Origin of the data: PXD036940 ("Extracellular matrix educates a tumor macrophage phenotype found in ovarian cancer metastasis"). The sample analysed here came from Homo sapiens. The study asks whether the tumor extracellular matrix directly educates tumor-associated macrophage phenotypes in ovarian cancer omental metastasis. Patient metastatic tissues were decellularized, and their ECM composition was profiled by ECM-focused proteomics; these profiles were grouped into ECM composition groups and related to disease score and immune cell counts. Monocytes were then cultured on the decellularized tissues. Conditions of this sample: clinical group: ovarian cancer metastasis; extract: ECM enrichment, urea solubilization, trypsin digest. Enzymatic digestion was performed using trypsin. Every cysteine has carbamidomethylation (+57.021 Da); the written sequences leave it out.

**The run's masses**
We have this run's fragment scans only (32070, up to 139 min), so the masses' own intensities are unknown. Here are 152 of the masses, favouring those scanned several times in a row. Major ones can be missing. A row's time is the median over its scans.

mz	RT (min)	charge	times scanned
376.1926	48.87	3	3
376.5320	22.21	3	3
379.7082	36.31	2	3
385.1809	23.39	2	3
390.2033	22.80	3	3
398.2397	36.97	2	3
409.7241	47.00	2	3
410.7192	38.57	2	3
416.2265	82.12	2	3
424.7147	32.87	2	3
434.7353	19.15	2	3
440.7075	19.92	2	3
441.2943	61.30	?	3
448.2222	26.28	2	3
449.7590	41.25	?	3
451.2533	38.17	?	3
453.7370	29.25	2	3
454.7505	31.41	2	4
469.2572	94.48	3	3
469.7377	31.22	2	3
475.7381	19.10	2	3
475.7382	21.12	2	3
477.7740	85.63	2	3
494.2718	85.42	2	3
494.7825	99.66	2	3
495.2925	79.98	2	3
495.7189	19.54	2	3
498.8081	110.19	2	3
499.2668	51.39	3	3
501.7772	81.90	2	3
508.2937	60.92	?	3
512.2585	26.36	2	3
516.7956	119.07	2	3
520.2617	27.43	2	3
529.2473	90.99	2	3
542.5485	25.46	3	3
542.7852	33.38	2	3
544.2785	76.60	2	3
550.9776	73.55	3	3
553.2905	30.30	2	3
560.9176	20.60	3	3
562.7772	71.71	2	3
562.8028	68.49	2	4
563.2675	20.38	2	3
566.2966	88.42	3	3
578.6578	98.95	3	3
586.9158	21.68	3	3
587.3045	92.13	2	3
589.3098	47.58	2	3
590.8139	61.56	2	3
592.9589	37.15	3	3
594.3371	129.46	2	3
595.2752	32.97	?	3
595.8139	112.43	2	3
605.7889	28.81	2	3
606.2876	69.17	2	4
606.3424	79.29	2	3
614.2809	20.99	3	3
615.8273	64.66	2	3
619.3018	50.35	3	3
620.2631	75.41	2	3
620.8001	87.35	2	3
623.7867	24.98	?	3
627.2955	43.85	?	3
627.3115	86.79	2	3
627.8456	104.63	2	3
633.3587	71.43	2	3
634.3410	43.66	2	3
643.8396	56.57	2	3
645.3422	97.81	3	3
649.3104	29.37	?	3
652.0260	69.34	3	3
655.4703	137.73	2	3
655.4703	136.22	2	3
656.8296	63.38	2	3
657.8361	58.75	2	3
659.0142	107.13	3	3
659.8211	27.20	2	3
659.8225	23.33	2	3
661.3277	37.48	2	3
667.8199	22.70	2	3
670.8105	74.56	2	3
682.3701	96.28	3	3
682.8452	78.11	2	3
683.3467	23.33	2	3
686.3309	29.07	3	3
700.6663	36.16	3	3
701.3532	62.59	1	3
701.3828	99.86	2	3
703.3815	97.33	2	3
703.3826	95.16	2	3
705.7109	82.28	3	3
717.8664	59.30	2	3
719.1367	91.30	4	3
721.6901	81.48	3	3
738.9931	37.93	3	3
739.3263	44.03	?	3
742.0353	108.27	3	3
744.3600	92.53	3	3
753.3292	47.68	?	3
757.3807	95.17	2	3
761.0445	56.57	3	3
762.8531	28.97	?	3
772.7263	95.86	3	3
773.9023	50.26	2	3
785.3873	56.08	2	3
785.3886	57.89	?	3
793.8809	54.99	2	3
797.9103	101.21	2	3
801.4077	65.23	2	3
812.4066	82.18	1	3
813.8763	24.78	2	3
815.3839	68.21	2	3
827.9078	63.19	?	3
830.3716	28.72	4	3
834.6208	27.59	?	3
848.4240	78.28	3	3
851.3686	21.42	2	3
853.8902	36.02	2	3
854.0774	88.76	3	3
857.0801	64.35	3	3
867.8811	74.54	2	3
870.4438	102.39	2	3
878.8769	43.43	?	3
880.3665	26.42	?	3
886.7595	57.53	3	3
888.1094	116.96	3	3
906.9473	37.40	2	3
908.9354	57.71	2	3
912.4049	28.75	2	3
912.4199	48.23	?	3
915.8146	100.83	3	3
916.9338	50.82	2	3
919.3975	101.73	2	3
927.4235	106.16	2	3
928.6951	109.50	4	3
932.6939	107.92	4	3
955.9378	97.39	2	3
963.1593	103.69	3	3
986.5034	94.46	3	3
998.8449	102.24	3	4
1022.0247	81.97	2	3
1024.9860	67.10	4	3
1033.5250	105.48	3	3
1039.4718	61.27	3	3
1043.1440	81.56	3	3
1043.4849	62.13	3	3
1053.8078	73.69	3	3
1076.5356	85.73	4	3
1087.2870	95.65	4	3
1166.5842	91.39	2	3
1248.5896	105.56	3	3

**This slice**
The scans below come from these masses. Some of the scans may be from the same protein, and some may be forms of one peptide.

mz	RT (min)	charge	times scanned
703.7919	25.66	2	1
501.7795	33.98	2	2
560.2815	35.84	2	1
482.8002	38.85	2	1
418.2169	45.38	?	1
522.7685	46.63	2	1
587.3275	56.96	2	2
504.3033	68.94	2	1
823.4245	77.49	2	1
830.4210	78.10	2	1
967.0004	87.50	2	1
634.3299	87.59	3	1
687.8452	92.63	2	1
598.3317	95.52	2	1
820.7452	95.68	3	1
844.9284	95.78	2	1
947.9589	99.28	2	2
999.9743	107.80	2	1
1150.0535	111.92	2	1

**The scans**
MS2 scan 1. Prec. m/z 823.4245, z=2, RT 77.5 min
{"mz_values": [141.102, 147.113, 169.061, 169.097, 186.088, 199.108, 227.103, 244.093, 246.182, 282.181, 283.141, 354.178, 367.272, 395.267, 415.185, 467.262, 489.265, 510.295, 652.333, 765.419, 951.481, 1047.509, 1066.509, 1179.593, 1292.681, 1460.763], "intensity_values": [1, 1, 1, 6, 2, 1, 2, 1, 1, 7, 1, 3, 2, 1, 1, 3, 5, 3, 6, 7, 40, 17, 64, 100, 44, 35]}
Likeliest peptide: GQPAIIDGELYNEVK
Assignment confidence: confident, 99%
Other candidates: none
From: Nuclear migration protein nudC (NUDC, Q9Y266)
Ion assignments:
1179.593	y10
1066.509	y9
1292.681	y11
951.481	y8
1460.763	y13
765.419	y6
282.181	int PAI
652.333	y5
169.097	int PA
489.265	y4
354.178	b4
510.295	int PAIID
467.262	b5
186.088	b2
283.141	b3
395.267	int PAII
415.185	int IDGE
141.102	int PA-CO
244.093	int NE
169.061	b2-NH3
246.182	y2
147.113	y1

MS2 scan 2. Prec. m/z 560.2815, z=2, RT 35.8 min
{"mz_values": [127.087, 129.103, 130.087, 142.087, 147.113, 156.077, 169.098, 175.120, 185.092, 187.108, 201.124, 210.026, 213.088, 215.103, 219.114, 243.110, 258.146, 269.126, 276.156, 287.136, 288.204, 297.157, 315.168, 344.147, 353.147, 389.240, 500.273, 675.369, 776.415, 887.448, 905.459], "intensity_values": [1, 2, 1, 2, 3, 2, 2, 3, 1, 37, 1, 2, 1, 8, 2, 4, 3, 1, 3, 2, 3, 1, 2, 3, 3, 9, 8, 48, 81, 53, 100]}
Likeliest peptide: DVETGTQLEK
Assignment confidence: confident, 99%
Other candidates: none
From: Staphylococcal nuclease domain-containing protein 1 (SND1, Q7KZF4)
Ion assignments:
905.459	y8
776.415	y7
887.448	y8-H2O
675.369	y6
187.108	a2
389.240	y3
215.103	b2
500.273	y4-NH3
276.156	y2
258.146	y2-H2O
344.147	b3
147.113	y1
287.136	int GTQ
129.103	y1-H2O
269.126	int GTQ-H2O
130.087	y1-NH3

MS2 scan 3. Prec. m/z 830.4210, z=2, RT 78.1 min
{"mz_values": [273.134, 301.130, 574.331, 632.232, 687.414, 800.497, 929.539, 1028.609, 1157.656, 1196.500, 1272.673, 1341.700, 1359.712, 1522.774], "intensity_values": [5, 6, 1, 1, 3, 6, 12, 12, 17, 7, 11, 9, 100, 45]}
Likeliest peptide: HYSDEVEIIQGLTR
Assignment confidence: confident, 99%
Other candidates: none
From: Collagen alpha-1(VI) chain (COL6A1, P12109)
Ion assignments:
1359.712	y12
1522.774	y13
1157.656	y10
929.539	y8
1028.609	y9
1272.673	y11
1341.700	y12-H2O
301.130	b2
800.497	y7
273.134	a2
687.414	y6
574.331	y5
632.232	b5

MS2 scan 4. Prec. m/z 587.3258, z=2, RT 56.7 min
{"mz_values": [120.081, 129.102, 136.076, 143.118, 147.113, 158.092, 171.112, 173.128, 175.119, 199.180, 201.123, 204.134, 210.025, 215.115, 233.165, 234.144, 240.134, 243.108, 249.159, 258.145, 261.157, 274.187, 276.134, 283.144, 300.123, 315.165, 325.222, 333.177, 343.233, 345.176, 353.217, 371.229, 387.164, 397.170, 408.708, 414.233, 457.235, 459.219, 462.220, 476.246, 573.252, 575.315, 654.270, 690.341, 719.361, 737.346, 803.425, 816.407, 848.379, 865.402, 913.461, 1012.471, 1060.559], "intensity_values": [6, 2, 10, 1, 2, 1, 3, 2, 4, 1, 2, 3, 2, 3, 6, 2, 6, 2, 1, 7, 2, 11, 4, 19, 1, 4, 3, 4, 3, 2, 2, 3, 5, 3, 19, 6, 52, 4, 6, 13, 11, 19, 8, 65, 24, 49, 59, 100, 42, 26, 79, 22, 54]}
Likeliest peptide: IGSLIDVNQSK
Assignment confidence: confident, 99%
Other candidates: none
From: Protein mago nashi homolog (MAGOH, P61326) (or a close relative)
Ion assignments:
690.341	y6
803.425	y7
1060.559	y10
575.315	y5
476.246	y4
258.145	b3
240.134	b3-H2O
459.219	y4-NH3
343.233	a4
171.112	b2
371.229	b4
129.102	y1-H2O
345.176	y3-NH3
147.113	y1
353.217	b4-H2O
234.144	y2
143.118	a2

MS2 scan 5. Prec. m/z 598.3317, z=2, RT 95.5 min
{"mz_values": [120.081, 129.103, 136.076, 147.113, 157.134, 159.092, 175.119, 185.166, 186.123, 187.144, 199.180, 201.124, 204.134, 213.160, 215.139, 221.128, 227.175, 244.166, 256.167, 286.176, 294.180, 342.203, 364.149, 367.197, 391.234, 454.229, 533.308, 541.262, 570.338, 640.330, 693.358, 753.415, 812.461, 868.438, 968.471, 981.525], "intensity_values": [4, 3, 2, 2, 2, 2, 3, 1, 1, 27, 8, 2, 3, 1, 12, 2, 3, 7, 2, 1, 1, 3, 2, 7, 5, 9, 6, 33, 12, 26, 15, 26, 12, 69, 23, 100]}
Likeliest peptide: TLLDIVSSYGK
Assignment confidence: confident, 99%
Other candidates: none
From: Beta-hexosaminidase subunit alpha (HEXA, P06865)
Ion assignments:
981.525	y9
868.438	y8
541.262	y5
187.144	a2
640.330	y6
753.415	y7
215.139	b2
454.229	y4
199.180	int LL-CO
367.197	y3
204.134	y2
342.203	int LLD
129.103	y1-H2O
227.175	int LL
136.076	Y immonium
147.113	y1
213.160	int IV
185.166	int IV-CO
186.123	y2-H2O

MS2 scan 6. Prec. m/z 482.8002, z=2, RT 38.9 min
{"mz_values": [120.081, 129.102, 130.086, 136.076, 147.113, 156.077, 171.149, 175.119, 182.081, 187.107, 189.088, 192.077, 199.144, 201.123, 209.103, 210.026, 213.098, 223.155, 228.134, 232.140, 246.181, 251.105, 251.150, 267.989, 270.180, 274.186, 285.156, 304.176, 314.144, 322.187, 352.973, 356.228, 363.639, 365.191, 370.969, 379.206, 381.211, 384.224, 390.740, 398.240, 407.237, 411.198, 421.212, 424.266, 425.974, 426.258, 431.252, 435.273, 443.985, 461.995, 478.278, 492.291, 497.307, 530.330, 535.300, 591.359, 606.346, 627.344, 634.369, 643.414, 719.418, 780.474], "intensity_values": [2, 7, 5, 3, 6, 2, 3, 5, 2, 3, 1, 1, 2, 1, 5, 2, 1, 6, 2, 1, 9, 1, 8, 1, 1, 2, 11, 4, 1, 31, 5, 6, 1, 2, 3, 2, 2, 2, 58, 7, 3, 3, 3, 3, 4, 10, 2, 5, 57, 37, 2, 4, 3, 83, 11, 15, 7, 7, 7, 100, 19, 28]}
Likeliest peptide: LAHLGVQVK
Assignment confidence: confident, 99%
Other candidates: none
From: Dolichyl-diphosphooligosaccharide--protein glycosyltransferase subunit 1 (RPN1, P04843)
Ion assignments:
643.414	y6
530.330	y5
390.740	y7 2+
322.187	b3
780.474	y7
719.418	b7
591.359	b6
285.156	int GVQ
426.258	y8 2+
246.181	y2
251.150	int HL
398.240	int LGVQ
129.102	y1-H2O
356.228	y3-H2O
147.113	y1
223.155	int HL-CO
209.103	int AH
130.086	y1-NH3
435.273	b4
304.176	b3-H2O
492.291	b5
407.237	int HLGV
384.224	int GVQV
228.134	int VQ
379.206	int AHLG
270.180	int LGV

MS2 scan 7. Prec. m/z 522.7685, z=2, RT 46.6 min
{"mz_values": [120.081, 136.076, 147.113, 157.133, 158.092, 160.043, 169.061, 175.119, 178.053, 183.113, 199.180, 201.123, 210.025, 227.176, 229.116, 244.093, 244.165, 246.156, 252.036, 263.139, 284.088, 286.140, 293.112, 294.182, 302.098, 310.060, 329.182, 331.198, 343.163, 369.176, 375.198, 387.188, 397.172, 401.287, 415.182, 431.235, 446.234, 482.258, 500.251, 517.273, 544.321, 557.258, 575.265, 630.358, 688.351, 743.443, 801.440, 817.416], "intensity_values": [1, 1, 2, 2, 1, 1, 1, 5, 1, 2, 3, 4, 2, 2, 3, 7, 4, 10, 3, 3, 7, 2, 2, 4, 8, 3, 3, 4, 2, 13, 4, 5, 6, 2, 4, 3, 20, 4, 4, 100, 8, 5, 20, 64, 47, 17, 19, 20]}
Likeliest peptide: EGDLIAAQ(deam)AR
Assignment confidence: confident, 99%
Other candidates: none
From: Prelamin-A/C (LMNA, P02545)
Ion assignments:
517.273	y5
630.358	y6
446.234	y4
743.443	y7
246.156	y2
302.098	b3
284.088	b3-H2O
397.172	b4-H2O
175.119	y1
387.188	a4
500.251	y5-NH3
375.198	y3
415.182	b4
199.180	int LI-CO
286.140	int GDL
343.163	int AAQ(deam)A
227.176	int LI
158.092	y1-NH3
169.061	b2-H2O

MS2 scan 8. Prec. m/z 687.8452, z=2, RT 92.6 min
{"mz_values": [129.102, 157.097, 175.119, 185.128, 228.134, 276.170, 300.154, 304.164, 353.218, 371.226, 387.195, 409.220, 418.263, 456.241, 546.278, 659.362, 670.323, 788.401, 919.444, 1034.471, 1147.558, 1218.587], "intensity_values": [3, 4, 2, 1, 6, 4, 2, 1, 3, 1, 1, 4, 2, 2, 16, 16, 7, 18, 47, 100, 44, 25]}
Likeliest peptide: (carb)-LALDMEIHAYR
Assignment confidence: fairly confident, 85%
Other candidates: none
From: Prelamin-A/C (LMNA, P02545)
Ion assignments:
1034.471	y8
919.444	y7
1147.558	y9
1218.587	y10
788.401	y6
546.278	y4
659.362	y5
228.134	b2
157.097	b1
409.220	y3
129.102	a1
300.154	int ALD
175.119	y1
456.241	b4
185.128	int AL

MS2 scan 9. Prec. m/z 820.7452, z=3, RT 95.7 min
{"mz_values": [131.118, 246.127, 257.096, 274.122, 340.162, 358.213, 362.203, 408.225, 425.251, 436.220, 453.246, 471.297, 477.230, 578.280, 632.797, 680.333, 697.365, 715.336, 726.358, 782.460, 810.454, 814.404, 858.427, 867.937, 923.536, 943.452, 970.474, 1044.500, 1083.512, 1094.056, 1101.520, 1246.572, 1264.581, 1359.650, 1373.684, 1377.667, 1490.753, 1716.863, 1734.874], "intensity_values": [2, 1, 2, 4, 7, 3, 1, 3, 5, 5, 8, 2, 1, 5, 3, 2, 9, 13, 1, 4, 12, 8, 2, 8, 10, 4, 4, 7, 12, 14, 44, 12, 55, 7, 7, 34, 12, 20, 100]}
Likeliest peptide: LCPGGQLPFLLYGTEVHTDTNK
Assignment confidence: confident, 99%
Other candidates: none
From: Chloride intracellular channel protein 1 (CLIC1, O00299)
Ion assignments:
1734.874	y15
1264.581	y11
1101.520	y10
1377.667	y12
1716.863	y15-H2O
1094.056	y20 2+
715.336	y6
1246.572	y11-H2O
1083.512	y10-H2O
1490.753	y13
453.246	int PGGQL
867.937	y15 2+
814.404	y7
340.162	int PGGQ
1044.500	y9
1359.650	y12-H2O
578.280	y5
943.452	y8
274.122	b2
970.474	b9
358.213	int LPF
632.797	y11 2+
471.297	int LPFL
680.333	y12-H2O 2+
726.358	b7
477.230	y4
246.127	a2
362.203	y3

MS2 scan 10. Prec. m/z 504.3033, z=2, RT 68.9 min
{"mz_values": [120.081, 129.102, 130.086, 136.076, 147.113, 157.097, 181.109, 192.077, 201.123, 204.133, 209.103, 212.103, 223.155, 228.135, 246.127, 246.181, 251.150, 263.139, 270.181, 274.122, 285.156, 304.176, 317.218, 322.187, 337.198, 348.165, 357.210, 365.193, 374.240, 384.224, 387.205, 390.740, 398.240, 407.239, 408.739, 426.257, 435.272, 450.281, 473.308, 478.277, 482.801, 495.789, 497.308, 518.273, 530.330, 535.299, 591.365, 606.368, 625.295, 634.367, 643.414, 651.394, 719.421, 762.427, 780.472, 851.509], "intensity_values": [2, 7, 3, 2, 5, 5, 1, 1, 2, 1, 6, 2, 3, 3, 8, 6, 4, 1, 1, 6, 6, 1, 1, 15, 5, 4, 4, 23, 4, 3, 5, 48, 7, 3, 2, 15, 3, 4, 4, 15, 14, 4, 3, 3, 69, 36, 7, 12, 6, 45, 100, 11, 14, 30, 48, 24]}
Against scan 6, the neutral mass is about 43.01 Da heavier. Shared peaks include scan 6's y1, y2, y5, y6, y7, y7 2+ and y8 2+. Shifted by that mass: scan 6's b3 to 365.193, b4 to 478.277, b5 to 535.299, b6 to 634.367, b7 to 762.427.
Likeliest peptide: (carb)-LAHLGVQVK
Assignment confidence: fairly confident, 90%
Other candidates: none
From: Dolichyl-diphosphooligosaccharide--protein glycosyltransferase subunit 1 (RPN1, P04843)
Ion assignments:
643.414	y6
530.330	y5
780.472	y7
390.740	y7 2+
634.367	b6
535.299	b5
762.427	b7
851.509	y8
365.193	b3
322.187	int AHL
426.257	y8 2+
478.277	b4
606.368	a6
129.102	a1
398.240	int LGVQ
285.156	int GVQ
209.103	int AH
246.181	y2
157.097	b1
147.113	y1
337.198	a3
495.789	p-NH3 2+
473.308	y4
251.150	int HL
357.210	y3-NH3
374.240	y3
450.281	a4
384.224	int GVQV
223.155	int HL-CO
130.086	y1-NH3
228.135	b2
407.239	int HLGV
181.109	int AH-CO
270.181	int LGV

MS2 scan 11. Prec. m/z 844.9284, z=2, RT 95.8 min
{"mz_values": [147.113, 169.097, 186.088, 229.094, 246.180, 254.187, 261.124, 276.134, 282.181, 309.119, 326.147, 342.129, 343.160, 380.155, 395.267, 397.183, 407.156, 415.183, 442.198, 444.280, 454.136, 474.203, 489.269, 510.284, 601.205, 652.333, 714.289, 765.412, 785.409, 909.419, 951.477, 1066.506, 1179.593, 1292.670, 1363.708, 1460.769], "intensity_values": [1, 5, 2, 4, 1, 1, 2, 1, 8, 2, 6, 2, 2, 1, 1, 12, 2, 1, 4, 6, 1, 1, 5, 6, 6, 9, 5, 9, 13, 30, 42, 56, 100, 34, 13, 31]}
Against scan 1, this peptide measures about 43.01 Da heavier. The peaks in common include that scan's y4, y5, y6, y8, y9, y10, y11 and y13. Moved by the same mass: scan 1's b2 to 229.094, b3 to 326.147, b4 to 397.183.
Likeliest peptide: (carb)-GQPAIIDGELYNEVK
Assignment confidence: leaning, 80%
Other candidates: none
From: Nuclear migration protein nudC (NUDC, Q9Y266), if the peptide is right
Ion assignments:
1179.593	y10
1066.506	y9
951.477	y8
1292.670	y11
1460.769	y13
1363.708	y12
397.183	b4
765.412	y6
652.333	y5
282.181	int PAI
326.147	b3
489.269	y4
169.097	int PA
229.094	b2
343.160	int NEV
407.156	int YNE
309.119	b3-NH3
246.180	y2
380.155	b4-NH3
415.183	int IDGE
147.113	y1
395.267	int PAII

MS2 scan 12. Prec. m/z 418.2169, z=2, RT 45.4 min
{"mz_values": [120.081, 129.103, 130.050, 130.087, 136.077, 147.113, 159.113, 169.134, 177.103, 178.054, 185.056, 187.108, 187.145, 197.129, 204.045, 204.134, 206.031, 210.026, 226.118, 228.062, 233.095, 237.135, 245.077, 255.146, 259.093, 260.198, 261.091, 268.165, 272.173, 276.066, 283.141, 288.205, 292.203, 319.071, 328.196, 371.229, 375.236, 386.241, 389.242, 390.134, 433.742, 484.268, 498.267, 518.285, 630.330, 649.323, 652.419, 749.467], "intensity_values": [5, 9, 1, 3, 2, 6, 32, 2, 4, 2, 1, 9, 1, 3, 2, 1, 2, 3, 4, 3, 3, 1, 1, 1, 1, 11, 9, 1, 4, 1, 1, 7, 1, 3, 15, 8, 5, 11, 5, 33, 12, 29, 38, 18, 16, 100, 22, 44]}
Likeliest peptide: SVMEELK
Assignment confidence: fairly confident, 85%
Other candidates: none
From: Protein mago nashi homolog (MAGOH, P61326) (or a close relative)
Ion assignments:
649.323	y5
390.134	int MEE
159.113	a2
518.285	y4
260.198	y2
129.103	y1-H2O
187.108	b2
371.229	y3-H2O
147.113	y1
389.242	y3
130.087	y1-NH3

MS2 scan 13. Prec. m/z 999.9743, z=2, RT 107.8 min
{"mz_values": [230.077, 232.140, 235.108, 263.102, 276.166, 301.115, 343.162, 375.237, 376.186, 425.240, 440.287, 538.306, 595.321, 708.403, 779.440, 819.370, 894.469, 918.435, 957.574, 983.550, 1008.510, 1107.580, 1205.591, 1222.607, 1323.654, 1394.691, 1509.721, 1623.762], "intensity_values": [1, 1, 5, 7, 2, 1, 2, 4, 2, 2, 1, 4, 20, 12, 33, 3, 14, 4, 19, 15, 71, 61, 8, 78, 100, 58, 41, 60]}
Likeliest peptide: DFINDATDVNDALGYVTR
Assignment confidence: confident, 99%
Other candidates: none
From: Collagen alpha-1(VI) chain (COL6A1, P12109)
Ion assignments:
1323.654	y12
1222.607	y11
1008.510	y9
1107.580	y10
1623.762	y15
1394.691	y13
1509.721	y14
779.440	y7
595.321	y5
894.469	y8
708.403	y6
1205.591	y11-NH3
263.102	b2
235.108	a2
375.237	y3
276.166	y2
343.162	int IND
376.186	b3
230.077	int ND
301.115	int NDA

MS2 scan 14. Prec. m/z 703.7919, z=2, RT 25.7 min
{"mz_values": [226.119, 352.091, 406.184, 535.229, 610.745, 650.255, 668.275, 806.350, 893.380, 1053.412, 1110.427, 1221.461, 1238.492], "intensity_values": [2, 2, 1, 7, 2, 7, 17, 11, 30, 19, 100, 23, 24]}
Likeliest peptide: APQGCSGVDECAR
Assignment confidence: confident, 99%
Other candidates: none
From: Pre-B-cell leukemia transcription factor-interacting protein 1 (PBXIP1, Q96AQ6)
Ion assignments:
1110.427	y10
893.380	y8
1238.492	y11
1221.461	y11-NH3
1053.412	y9
668.275	y12 2+
806.350	y7
650.255	y5
535.229	y4
610.745	y11-H2O 2+
226.119	int PQ
406.184	y3

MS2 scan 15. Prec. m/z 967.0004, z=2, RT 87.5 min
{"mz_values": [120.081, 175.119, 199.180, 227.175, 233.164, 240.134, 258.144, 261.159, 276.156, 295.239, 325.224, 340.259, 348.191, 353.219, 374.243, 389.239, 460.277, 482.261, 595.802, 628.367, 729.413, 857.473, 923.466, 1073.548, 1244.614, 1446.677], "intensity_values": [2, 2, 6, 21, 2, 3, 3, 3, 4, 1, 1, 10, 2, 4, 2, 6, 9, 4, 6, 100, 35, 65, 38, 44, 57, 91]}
Likeliest peptide: LLLFSDGNSQ(deam)GATPAAIEK
Assignment confidence: fairly confident, 85%
Other candidates: LLLFSDGN(deam)SQGATPAAIEK (doubtful, 15%)
These differ only in where the modification sits.
From: Collagen alpha-1(VI) chain (COL6A1, P12109)
Ion assignments, taking the likeliest candidate:
628.367	y6
1446.677	y15
857.473	y9
1244.614	y13
1073.548	y11
729.413	y7
227.175	b2
340.259	b3
460.277	y4
389.239	y3
199.180	a2
353.219	int PAAI
276.156	y2
482.261	int PAAIE
261.159	int LF
258.144	y2-H2O
240.134	int PAA
233.164	int LF-CO
374.243	int LLF
348.191	int LFS
120.081	F immonium

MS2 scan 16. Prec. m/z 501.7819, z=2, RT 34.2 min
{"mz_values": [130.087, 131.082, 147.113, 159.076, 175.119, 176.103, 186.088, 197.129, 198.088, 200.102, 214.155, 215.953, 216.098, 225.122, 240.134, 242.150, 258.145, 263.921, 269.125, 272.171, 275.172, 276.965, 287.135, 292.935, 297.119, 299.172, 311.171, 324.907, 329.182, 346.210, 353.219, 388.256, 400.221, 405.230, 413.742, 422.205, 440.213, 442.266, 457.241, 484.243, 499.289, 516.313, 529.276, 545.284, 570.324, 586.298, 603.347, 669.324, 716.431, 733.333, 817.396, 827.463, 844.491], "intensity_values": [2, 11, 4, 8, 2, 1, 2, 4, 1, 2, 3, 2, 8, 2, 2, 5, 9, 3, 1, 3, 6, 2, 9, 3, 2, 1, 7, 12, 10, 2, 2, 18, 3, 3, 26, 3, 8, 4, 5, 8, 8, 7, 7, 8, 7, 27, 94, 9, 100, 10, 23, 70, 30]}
Likeliest peptide: SAQLSQLQK
Assignment confidence: confident, 99%
Other candidates: none
From: Prelamin-A/C (LMNA, P02545)
Ion assignments:
716.431	y6
603.347	y5
827.463	y7-NH3
844.491	y7
413.742	y7-H2O 2+
388.256	y3
131.082	a2
329.182	int QLS
258.145	y2-NH3
287.135	b3
159.076	b2
216.098	int SQ
499.289	y4-NH3
516.313	y4
311.171	int QLS-H2O
275.172	y2
457.241	int QLSQ
242.150	int QL
147.113	y1
442.266	int LSQL
400.221	b4
214.155	int QL-CO
200.102	int AQ
130.087	y1-NH3
198.088	int SQ-H2O
269.125	b3-H2O

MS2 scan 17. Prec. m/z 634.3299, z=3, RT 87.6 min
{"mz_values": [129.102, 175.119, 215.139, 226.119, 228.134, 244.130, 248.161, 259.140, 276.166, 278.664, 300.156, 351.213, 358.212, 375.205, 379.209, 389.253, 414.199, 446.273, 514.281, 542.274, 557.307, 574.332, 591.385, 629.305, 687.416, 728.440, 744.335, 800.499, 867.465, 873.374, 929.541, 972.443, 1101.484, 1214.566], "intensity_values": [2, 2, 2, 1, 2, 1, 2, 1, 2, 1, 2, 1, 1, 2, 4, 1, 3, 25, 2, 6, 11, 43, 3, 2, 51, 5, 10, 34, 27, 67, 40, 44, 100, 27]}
Compared with scan 3, the neutral mass is about 241.14 Da heavier. Shared peaks include scan 3's y5, y6, y7 and y8. Shifted by that mass: scan 3's b2 to 542.274 (b5 here), b5 to 873.374 (b8 here).
Likeliest peptide: GALHYSDEVEIIQGLTR
Assignment confidence: confident, 99%
Other candidates: none
From: Collagen alpha-1(VI) chain (COL6A1, P12109)
Ion assignments:
1101.484	b10
873.374	b8
687.416	y6
972.443	b9
574.332	y5
929.541	y8
800.499	y7
1214.566	b11
446.273	y4
557.307	y5-NH3
744.335	b7
542.274	b5
379.209	b4
629.305	b6
514.281	a5
175.119	y1
215.139	int LT
276.166	y2
278.664	y5-H2O 2+
389.253	y3
259.140	y2-NH3
351.213	a4

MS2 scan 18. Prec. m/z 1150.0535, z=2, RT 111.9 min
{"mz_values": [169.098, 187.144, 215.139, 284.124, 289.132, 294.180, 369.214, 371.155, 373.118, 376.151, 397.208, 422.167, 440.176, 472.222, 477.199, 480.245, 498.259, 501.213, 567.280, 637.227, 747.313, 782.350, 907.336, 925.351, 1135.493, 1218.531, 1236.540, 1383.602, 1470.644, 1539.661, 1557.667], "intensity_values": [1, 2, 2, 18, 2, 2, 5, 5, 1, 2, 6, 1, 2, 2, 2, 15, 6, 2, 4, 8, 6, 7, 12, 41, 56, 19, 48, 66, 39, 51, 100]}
Likeliest peptide: KCPDYTCPITFSSPADITIL
Assignment confidence: fairly confident, 90%
Other candidates: none
From: Collagen alpha-1(VI) chain (COL6A1, P12109)
Ion assignments:
1557.667	b13
1383.602	b11
1135.493	b9
1539.661	b13-H2O
1236.540	b10
925.351	b7
1470.644	b12
1218.531	b10-H2O
284.124	int PAD
907.336	b7-H2O
637.227	int PDYTC
498.259	int PADIT
747.313	b6-H2O
397.208	int PADI
371.155	int SPAD
477.199	int PDYT
501.213	b4
187.144	int IT-CO
472.222	int TCPI
215.139	int IT
289.132	b2
376.151	int PDY
373.118	int CPD
169.098	int PA

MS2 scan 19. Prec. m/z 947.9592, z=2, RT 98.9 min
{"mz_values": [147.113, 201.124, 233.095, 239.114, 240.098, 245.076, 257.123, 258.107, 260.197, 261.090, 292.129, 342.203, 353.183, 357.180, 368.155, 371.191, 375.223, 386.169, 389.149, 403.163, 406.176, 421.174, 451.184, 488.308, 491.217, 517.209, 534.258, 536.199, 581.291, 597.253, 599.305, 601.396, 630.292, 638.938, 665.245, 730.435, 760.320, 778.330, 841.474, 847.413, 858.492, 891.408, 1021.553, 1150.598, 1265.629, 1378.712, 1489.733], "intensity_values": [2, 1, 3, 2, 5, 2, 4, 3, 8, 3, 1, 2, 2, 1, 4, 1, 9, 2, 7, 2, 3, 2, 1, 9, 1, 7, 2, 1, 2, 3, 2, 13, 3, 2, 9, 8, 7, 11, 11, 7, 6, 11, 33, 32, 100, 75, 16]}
Likeliest peptide: MQ(deam)QQLDEYQELLDIK
Assignment confidence: confident, 98%
Other candidates: none
From: Prelamin-A/C (LMNA, P02545)
Ion assignments:
1265.629	y10
1378.712	y11
1021.553	y8
1150.598	y9
1489.733	y12-NH3
601.396	y5
841.474	y7-NH3
375.223	y3
488.308	y4
260.197	y2
730.435	y6
517.209	b4
389.149	b3
858.492	y7
257.123	int QQ
630.292	b5
261.090	b2
258.107	int Q(deam)Q
233.095	a2
353.183	int QEL-H2O
386.169	int Q(deam)QQ
421.174	int EYQ
147.113	y1
245.076	int DE
403.163	int EYQ-H2O
342.203	int LLD
534.258	int YQEL
536.199	int DEYQ
292.129	int YQ
371.191	int QEL

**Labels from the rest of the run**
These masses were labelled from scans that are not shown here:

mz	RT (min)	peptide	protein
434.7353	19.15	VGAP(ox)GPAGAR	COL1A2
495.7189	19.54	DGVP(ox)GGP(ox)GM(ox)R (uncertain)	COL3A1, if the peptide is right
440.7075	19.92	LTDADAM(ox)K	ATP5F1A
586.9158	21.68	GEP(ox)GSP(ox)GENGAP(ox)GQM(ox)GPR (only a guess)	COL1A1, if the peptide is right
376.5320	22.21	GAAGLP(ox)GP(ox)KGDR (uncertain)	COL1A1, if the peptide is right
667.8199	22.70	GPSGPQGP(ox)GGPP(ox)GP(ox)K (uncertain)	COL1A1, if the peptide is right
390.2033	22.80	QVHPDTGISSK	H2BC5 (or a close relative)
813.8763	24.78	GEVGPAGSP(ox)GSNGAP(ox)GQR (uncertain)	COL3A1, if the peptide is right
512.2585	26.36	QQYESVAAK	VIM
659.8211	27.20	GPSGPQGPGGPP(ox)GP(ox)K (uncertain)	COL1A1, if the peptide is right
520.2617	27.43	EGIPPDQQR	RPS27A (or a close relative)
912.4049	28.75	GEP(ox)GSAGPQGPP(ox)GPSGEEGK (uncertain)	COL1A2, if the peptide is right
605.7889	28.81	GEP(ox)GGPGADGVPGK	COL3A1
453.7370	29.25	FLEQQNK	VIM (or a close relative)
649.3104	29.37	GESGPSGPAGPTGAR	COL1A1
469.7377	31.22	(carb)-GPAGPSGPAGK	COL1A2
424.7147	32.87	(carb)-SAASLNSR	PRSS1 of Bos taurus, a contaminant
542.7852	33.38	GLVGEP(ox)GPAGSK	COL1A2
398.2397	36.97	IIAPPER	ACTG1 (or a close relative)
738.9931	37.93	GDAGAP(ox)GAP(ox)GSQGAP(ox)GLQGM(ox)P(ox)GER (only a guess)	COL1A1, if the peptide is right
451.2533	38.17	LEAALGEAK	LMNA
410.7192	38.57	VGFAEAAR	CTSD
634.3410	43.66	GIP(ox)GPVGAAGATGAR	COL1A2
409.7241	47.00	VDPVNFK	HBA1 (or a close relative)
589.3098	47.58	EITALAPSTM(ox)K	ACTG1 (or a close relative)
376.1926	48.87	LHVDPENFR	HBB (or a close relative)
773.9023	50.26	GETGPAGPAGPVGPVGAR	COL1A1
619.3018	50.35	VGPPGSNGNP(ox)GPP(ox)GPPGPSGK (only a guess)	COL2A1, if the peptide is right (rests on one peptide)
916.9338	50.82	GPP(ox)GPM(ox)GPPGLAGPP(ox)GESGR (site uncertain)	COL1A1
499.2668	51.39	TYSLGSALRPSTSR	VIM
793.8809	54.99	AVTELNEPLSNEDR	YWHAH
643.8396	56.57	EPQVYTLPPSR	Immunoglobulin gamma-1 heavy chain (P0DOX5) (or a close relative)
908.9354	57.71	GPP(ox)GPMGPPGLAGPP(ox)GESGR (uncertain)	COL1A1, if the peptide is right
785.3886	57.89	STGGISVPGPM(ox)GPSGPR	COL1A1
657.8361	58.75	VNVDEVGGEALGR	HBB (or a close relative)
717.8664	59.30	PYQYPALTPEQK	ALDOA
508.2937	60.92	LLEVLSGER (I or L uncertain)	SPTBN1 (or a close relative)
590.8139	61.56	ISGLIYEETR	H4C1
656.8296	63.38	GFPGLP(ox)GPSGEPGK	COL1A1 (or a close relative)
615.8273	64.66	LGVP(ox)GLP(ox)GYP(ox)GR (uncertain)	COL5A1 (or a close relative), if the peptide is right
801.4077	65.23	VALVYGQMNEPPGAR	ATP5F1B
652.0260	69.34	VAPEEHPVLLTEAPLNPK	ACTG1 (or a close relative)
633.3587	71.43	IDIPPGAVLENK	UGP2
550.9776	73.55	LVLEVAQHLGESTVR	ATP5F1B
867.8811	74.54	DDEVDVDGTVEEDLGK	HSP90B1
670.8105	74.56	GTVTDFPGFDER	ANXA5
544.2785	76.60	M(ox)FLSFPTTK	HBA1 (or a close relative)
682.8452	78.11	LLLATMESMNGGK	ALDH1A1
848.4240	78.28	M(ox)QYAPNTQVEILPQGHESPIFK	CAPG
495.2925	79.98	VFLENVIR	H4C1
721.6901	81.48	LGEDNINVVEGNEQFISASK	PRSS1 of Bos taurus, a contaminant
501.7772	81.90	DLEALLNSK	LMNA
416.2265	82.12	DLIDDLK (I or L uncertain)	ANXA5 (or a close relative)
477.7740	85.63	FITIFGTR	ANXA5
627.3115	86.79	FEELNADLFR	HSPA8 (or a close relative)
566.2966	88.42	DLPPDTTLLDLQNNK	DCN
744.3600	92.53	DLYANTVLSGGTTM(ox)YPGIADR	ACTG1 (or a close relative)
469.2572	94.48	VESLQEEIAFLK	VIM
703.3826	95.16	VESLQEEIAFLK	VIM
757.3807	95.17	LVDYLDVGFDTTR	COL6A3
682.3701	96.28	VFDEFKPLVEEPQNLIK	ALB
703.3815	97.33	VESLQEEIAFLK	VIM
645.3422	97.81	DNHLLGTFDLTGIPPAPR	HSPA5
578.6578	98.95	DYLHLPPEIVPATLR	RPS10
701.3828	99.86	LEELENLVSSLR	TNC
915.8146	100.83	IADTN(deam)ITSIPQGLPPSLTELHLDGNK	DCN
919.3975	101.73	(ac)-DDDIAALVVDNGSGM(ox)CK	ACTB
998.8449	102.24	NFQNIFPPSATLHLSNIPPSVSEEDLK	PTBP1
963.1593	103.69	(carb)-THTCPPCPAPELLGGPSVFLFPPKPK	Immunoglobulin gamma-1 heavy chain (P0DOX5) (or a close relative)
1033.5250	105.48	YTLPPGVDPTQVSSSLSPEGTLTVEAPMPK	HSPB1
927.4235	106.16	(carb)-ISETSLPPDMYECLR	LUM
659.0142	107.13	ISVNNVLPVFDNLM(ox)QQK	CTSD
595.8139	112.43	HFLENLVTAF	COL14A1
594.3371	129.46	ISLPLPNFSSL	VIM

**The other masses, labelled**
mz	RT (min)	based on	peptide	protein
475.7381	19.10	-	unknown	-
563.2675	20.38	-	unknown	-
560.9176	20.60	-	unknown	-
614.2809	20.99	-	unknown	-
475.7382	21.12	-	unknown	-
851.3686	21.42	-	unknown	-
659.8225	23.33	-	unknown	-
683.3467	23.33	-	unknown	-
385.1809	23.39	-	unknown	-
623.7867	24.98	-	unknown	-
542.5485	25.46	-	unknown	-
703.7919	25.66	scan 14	APQGCSGVDECAR	PBXIP1
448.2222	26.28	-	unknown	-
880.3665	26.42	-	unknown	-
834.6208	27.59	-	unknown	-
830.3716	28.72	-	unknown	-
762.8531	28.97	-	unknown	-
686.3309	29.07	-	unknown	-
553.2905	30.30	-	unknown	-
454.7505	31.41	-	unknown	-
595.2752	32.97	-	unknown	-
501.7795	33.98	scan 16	SAQLSQLQK	LMNA
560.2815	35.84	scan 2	DVETGTQLEK	SND1
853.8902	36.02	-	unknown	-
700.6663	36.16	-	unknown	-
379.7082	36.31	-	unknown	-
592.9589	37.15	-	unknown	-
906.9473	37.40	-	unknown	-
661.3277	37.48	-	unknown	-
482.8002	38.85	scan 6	LAHLGVQVK	RPN1
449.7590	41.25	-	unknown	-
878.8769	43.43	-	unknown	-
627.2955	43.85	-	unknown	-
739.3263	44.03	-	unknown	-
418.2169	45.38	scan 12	SVMEELK	MAGOH (or a close relative)
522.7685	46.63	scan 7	EGDLIAAQ(deam)AR	LMNA
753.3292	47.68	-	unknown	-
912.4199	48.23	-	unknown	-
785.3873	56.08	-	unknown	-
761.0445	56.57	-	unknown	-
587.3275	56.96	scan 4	IGSLIDVNQSK	MAGOH (or a close relative)
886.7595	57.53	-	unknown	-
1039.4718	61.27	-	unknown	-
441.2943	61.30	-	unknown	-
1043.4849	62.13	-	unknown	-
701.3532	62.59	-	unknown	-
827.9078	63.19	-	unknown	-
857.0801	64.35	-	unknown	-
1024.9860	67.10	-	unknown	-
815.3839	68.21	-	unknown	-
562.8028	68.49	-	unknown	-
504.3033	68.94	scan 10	(carb)-LAHLGVQVK	RPN1
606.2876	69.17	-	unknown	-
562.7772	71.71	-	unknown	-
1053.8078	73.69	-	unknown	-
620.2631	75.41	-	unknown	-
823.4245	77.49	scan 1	GQPAIIDGELYNEVK	NUDC
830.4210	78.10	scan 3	HYSDEVEIIQGLTR	COL6A1
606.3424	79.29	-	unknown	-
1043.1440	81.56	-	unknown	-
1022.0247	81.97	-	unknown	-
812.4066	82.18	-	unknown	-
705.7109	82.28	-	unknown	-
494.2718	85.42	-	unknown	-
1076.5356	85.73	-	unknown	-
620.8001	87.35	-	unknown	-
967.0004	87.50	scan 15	LLLFSDGNSQ(deam)GATPAAIEK (site uncertain)	COL6A1
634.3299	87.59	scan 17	GALHYSDEVEIIQGLTR	COL6A1
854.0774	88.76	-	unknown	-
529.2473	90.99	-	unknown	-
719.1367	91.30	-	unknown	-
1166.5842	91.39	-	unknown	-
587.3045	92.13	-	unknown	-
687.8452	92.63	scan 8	(carb)-LALDMEIHAYR	LMNA
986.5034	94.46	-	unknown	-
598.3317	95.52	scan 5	TLLDIVSSYGK	HEXA
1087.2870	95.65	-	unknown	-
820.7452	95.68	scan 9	LCPGGQLPFLLYGTEVHTDTNK	CLIC1
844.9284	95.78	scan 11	(carb)-GQPAIIDGELYNEVK (uncertain)	NUDC, if the peptide is right
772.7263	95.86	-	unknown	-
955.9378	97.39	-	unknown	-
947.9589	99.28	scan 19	MQ(deam)QQLDEYQELLDIK	LMNA
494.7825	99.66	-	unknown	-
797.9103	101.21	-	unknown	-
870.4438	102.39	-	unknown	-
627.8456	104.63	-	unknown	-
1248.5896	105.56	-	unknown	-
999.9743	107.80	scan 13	DFINDATDVNDALGYVTR	COL6A1
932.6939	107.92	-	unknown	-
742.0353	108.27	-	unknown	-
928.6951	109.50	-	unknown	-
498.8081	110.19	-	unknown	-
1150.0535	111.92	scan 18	KCPDYTCPITFSSPADITIL	COL6A1
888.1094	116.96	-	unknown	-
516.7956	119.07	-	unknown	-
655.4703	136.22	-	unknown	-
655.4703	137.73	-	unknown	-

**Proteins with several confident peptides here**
- Scans 3, 13, 15, 17 and 18: 5 peptides of Collagen alpha-1(VI) chain (COL6A1, P12109). These scans cover residues 89-105, 814-833, 908-925 and 939-957 of its 1028 residues.
- Scans 4 and 12: 2 peptides of Protein mago nashi homolog (MAGOH, P61326). These scans cover residues 55-61 and 104-114 of its 146 residues. Each could also come from a close relative.
- Scans 7, 8, 16 and 19: 4 peptides of Prelamin-A/C (LMNA, P02545). These scans cover residues 124-133, 303-311 and 352-377 of its 664 residues.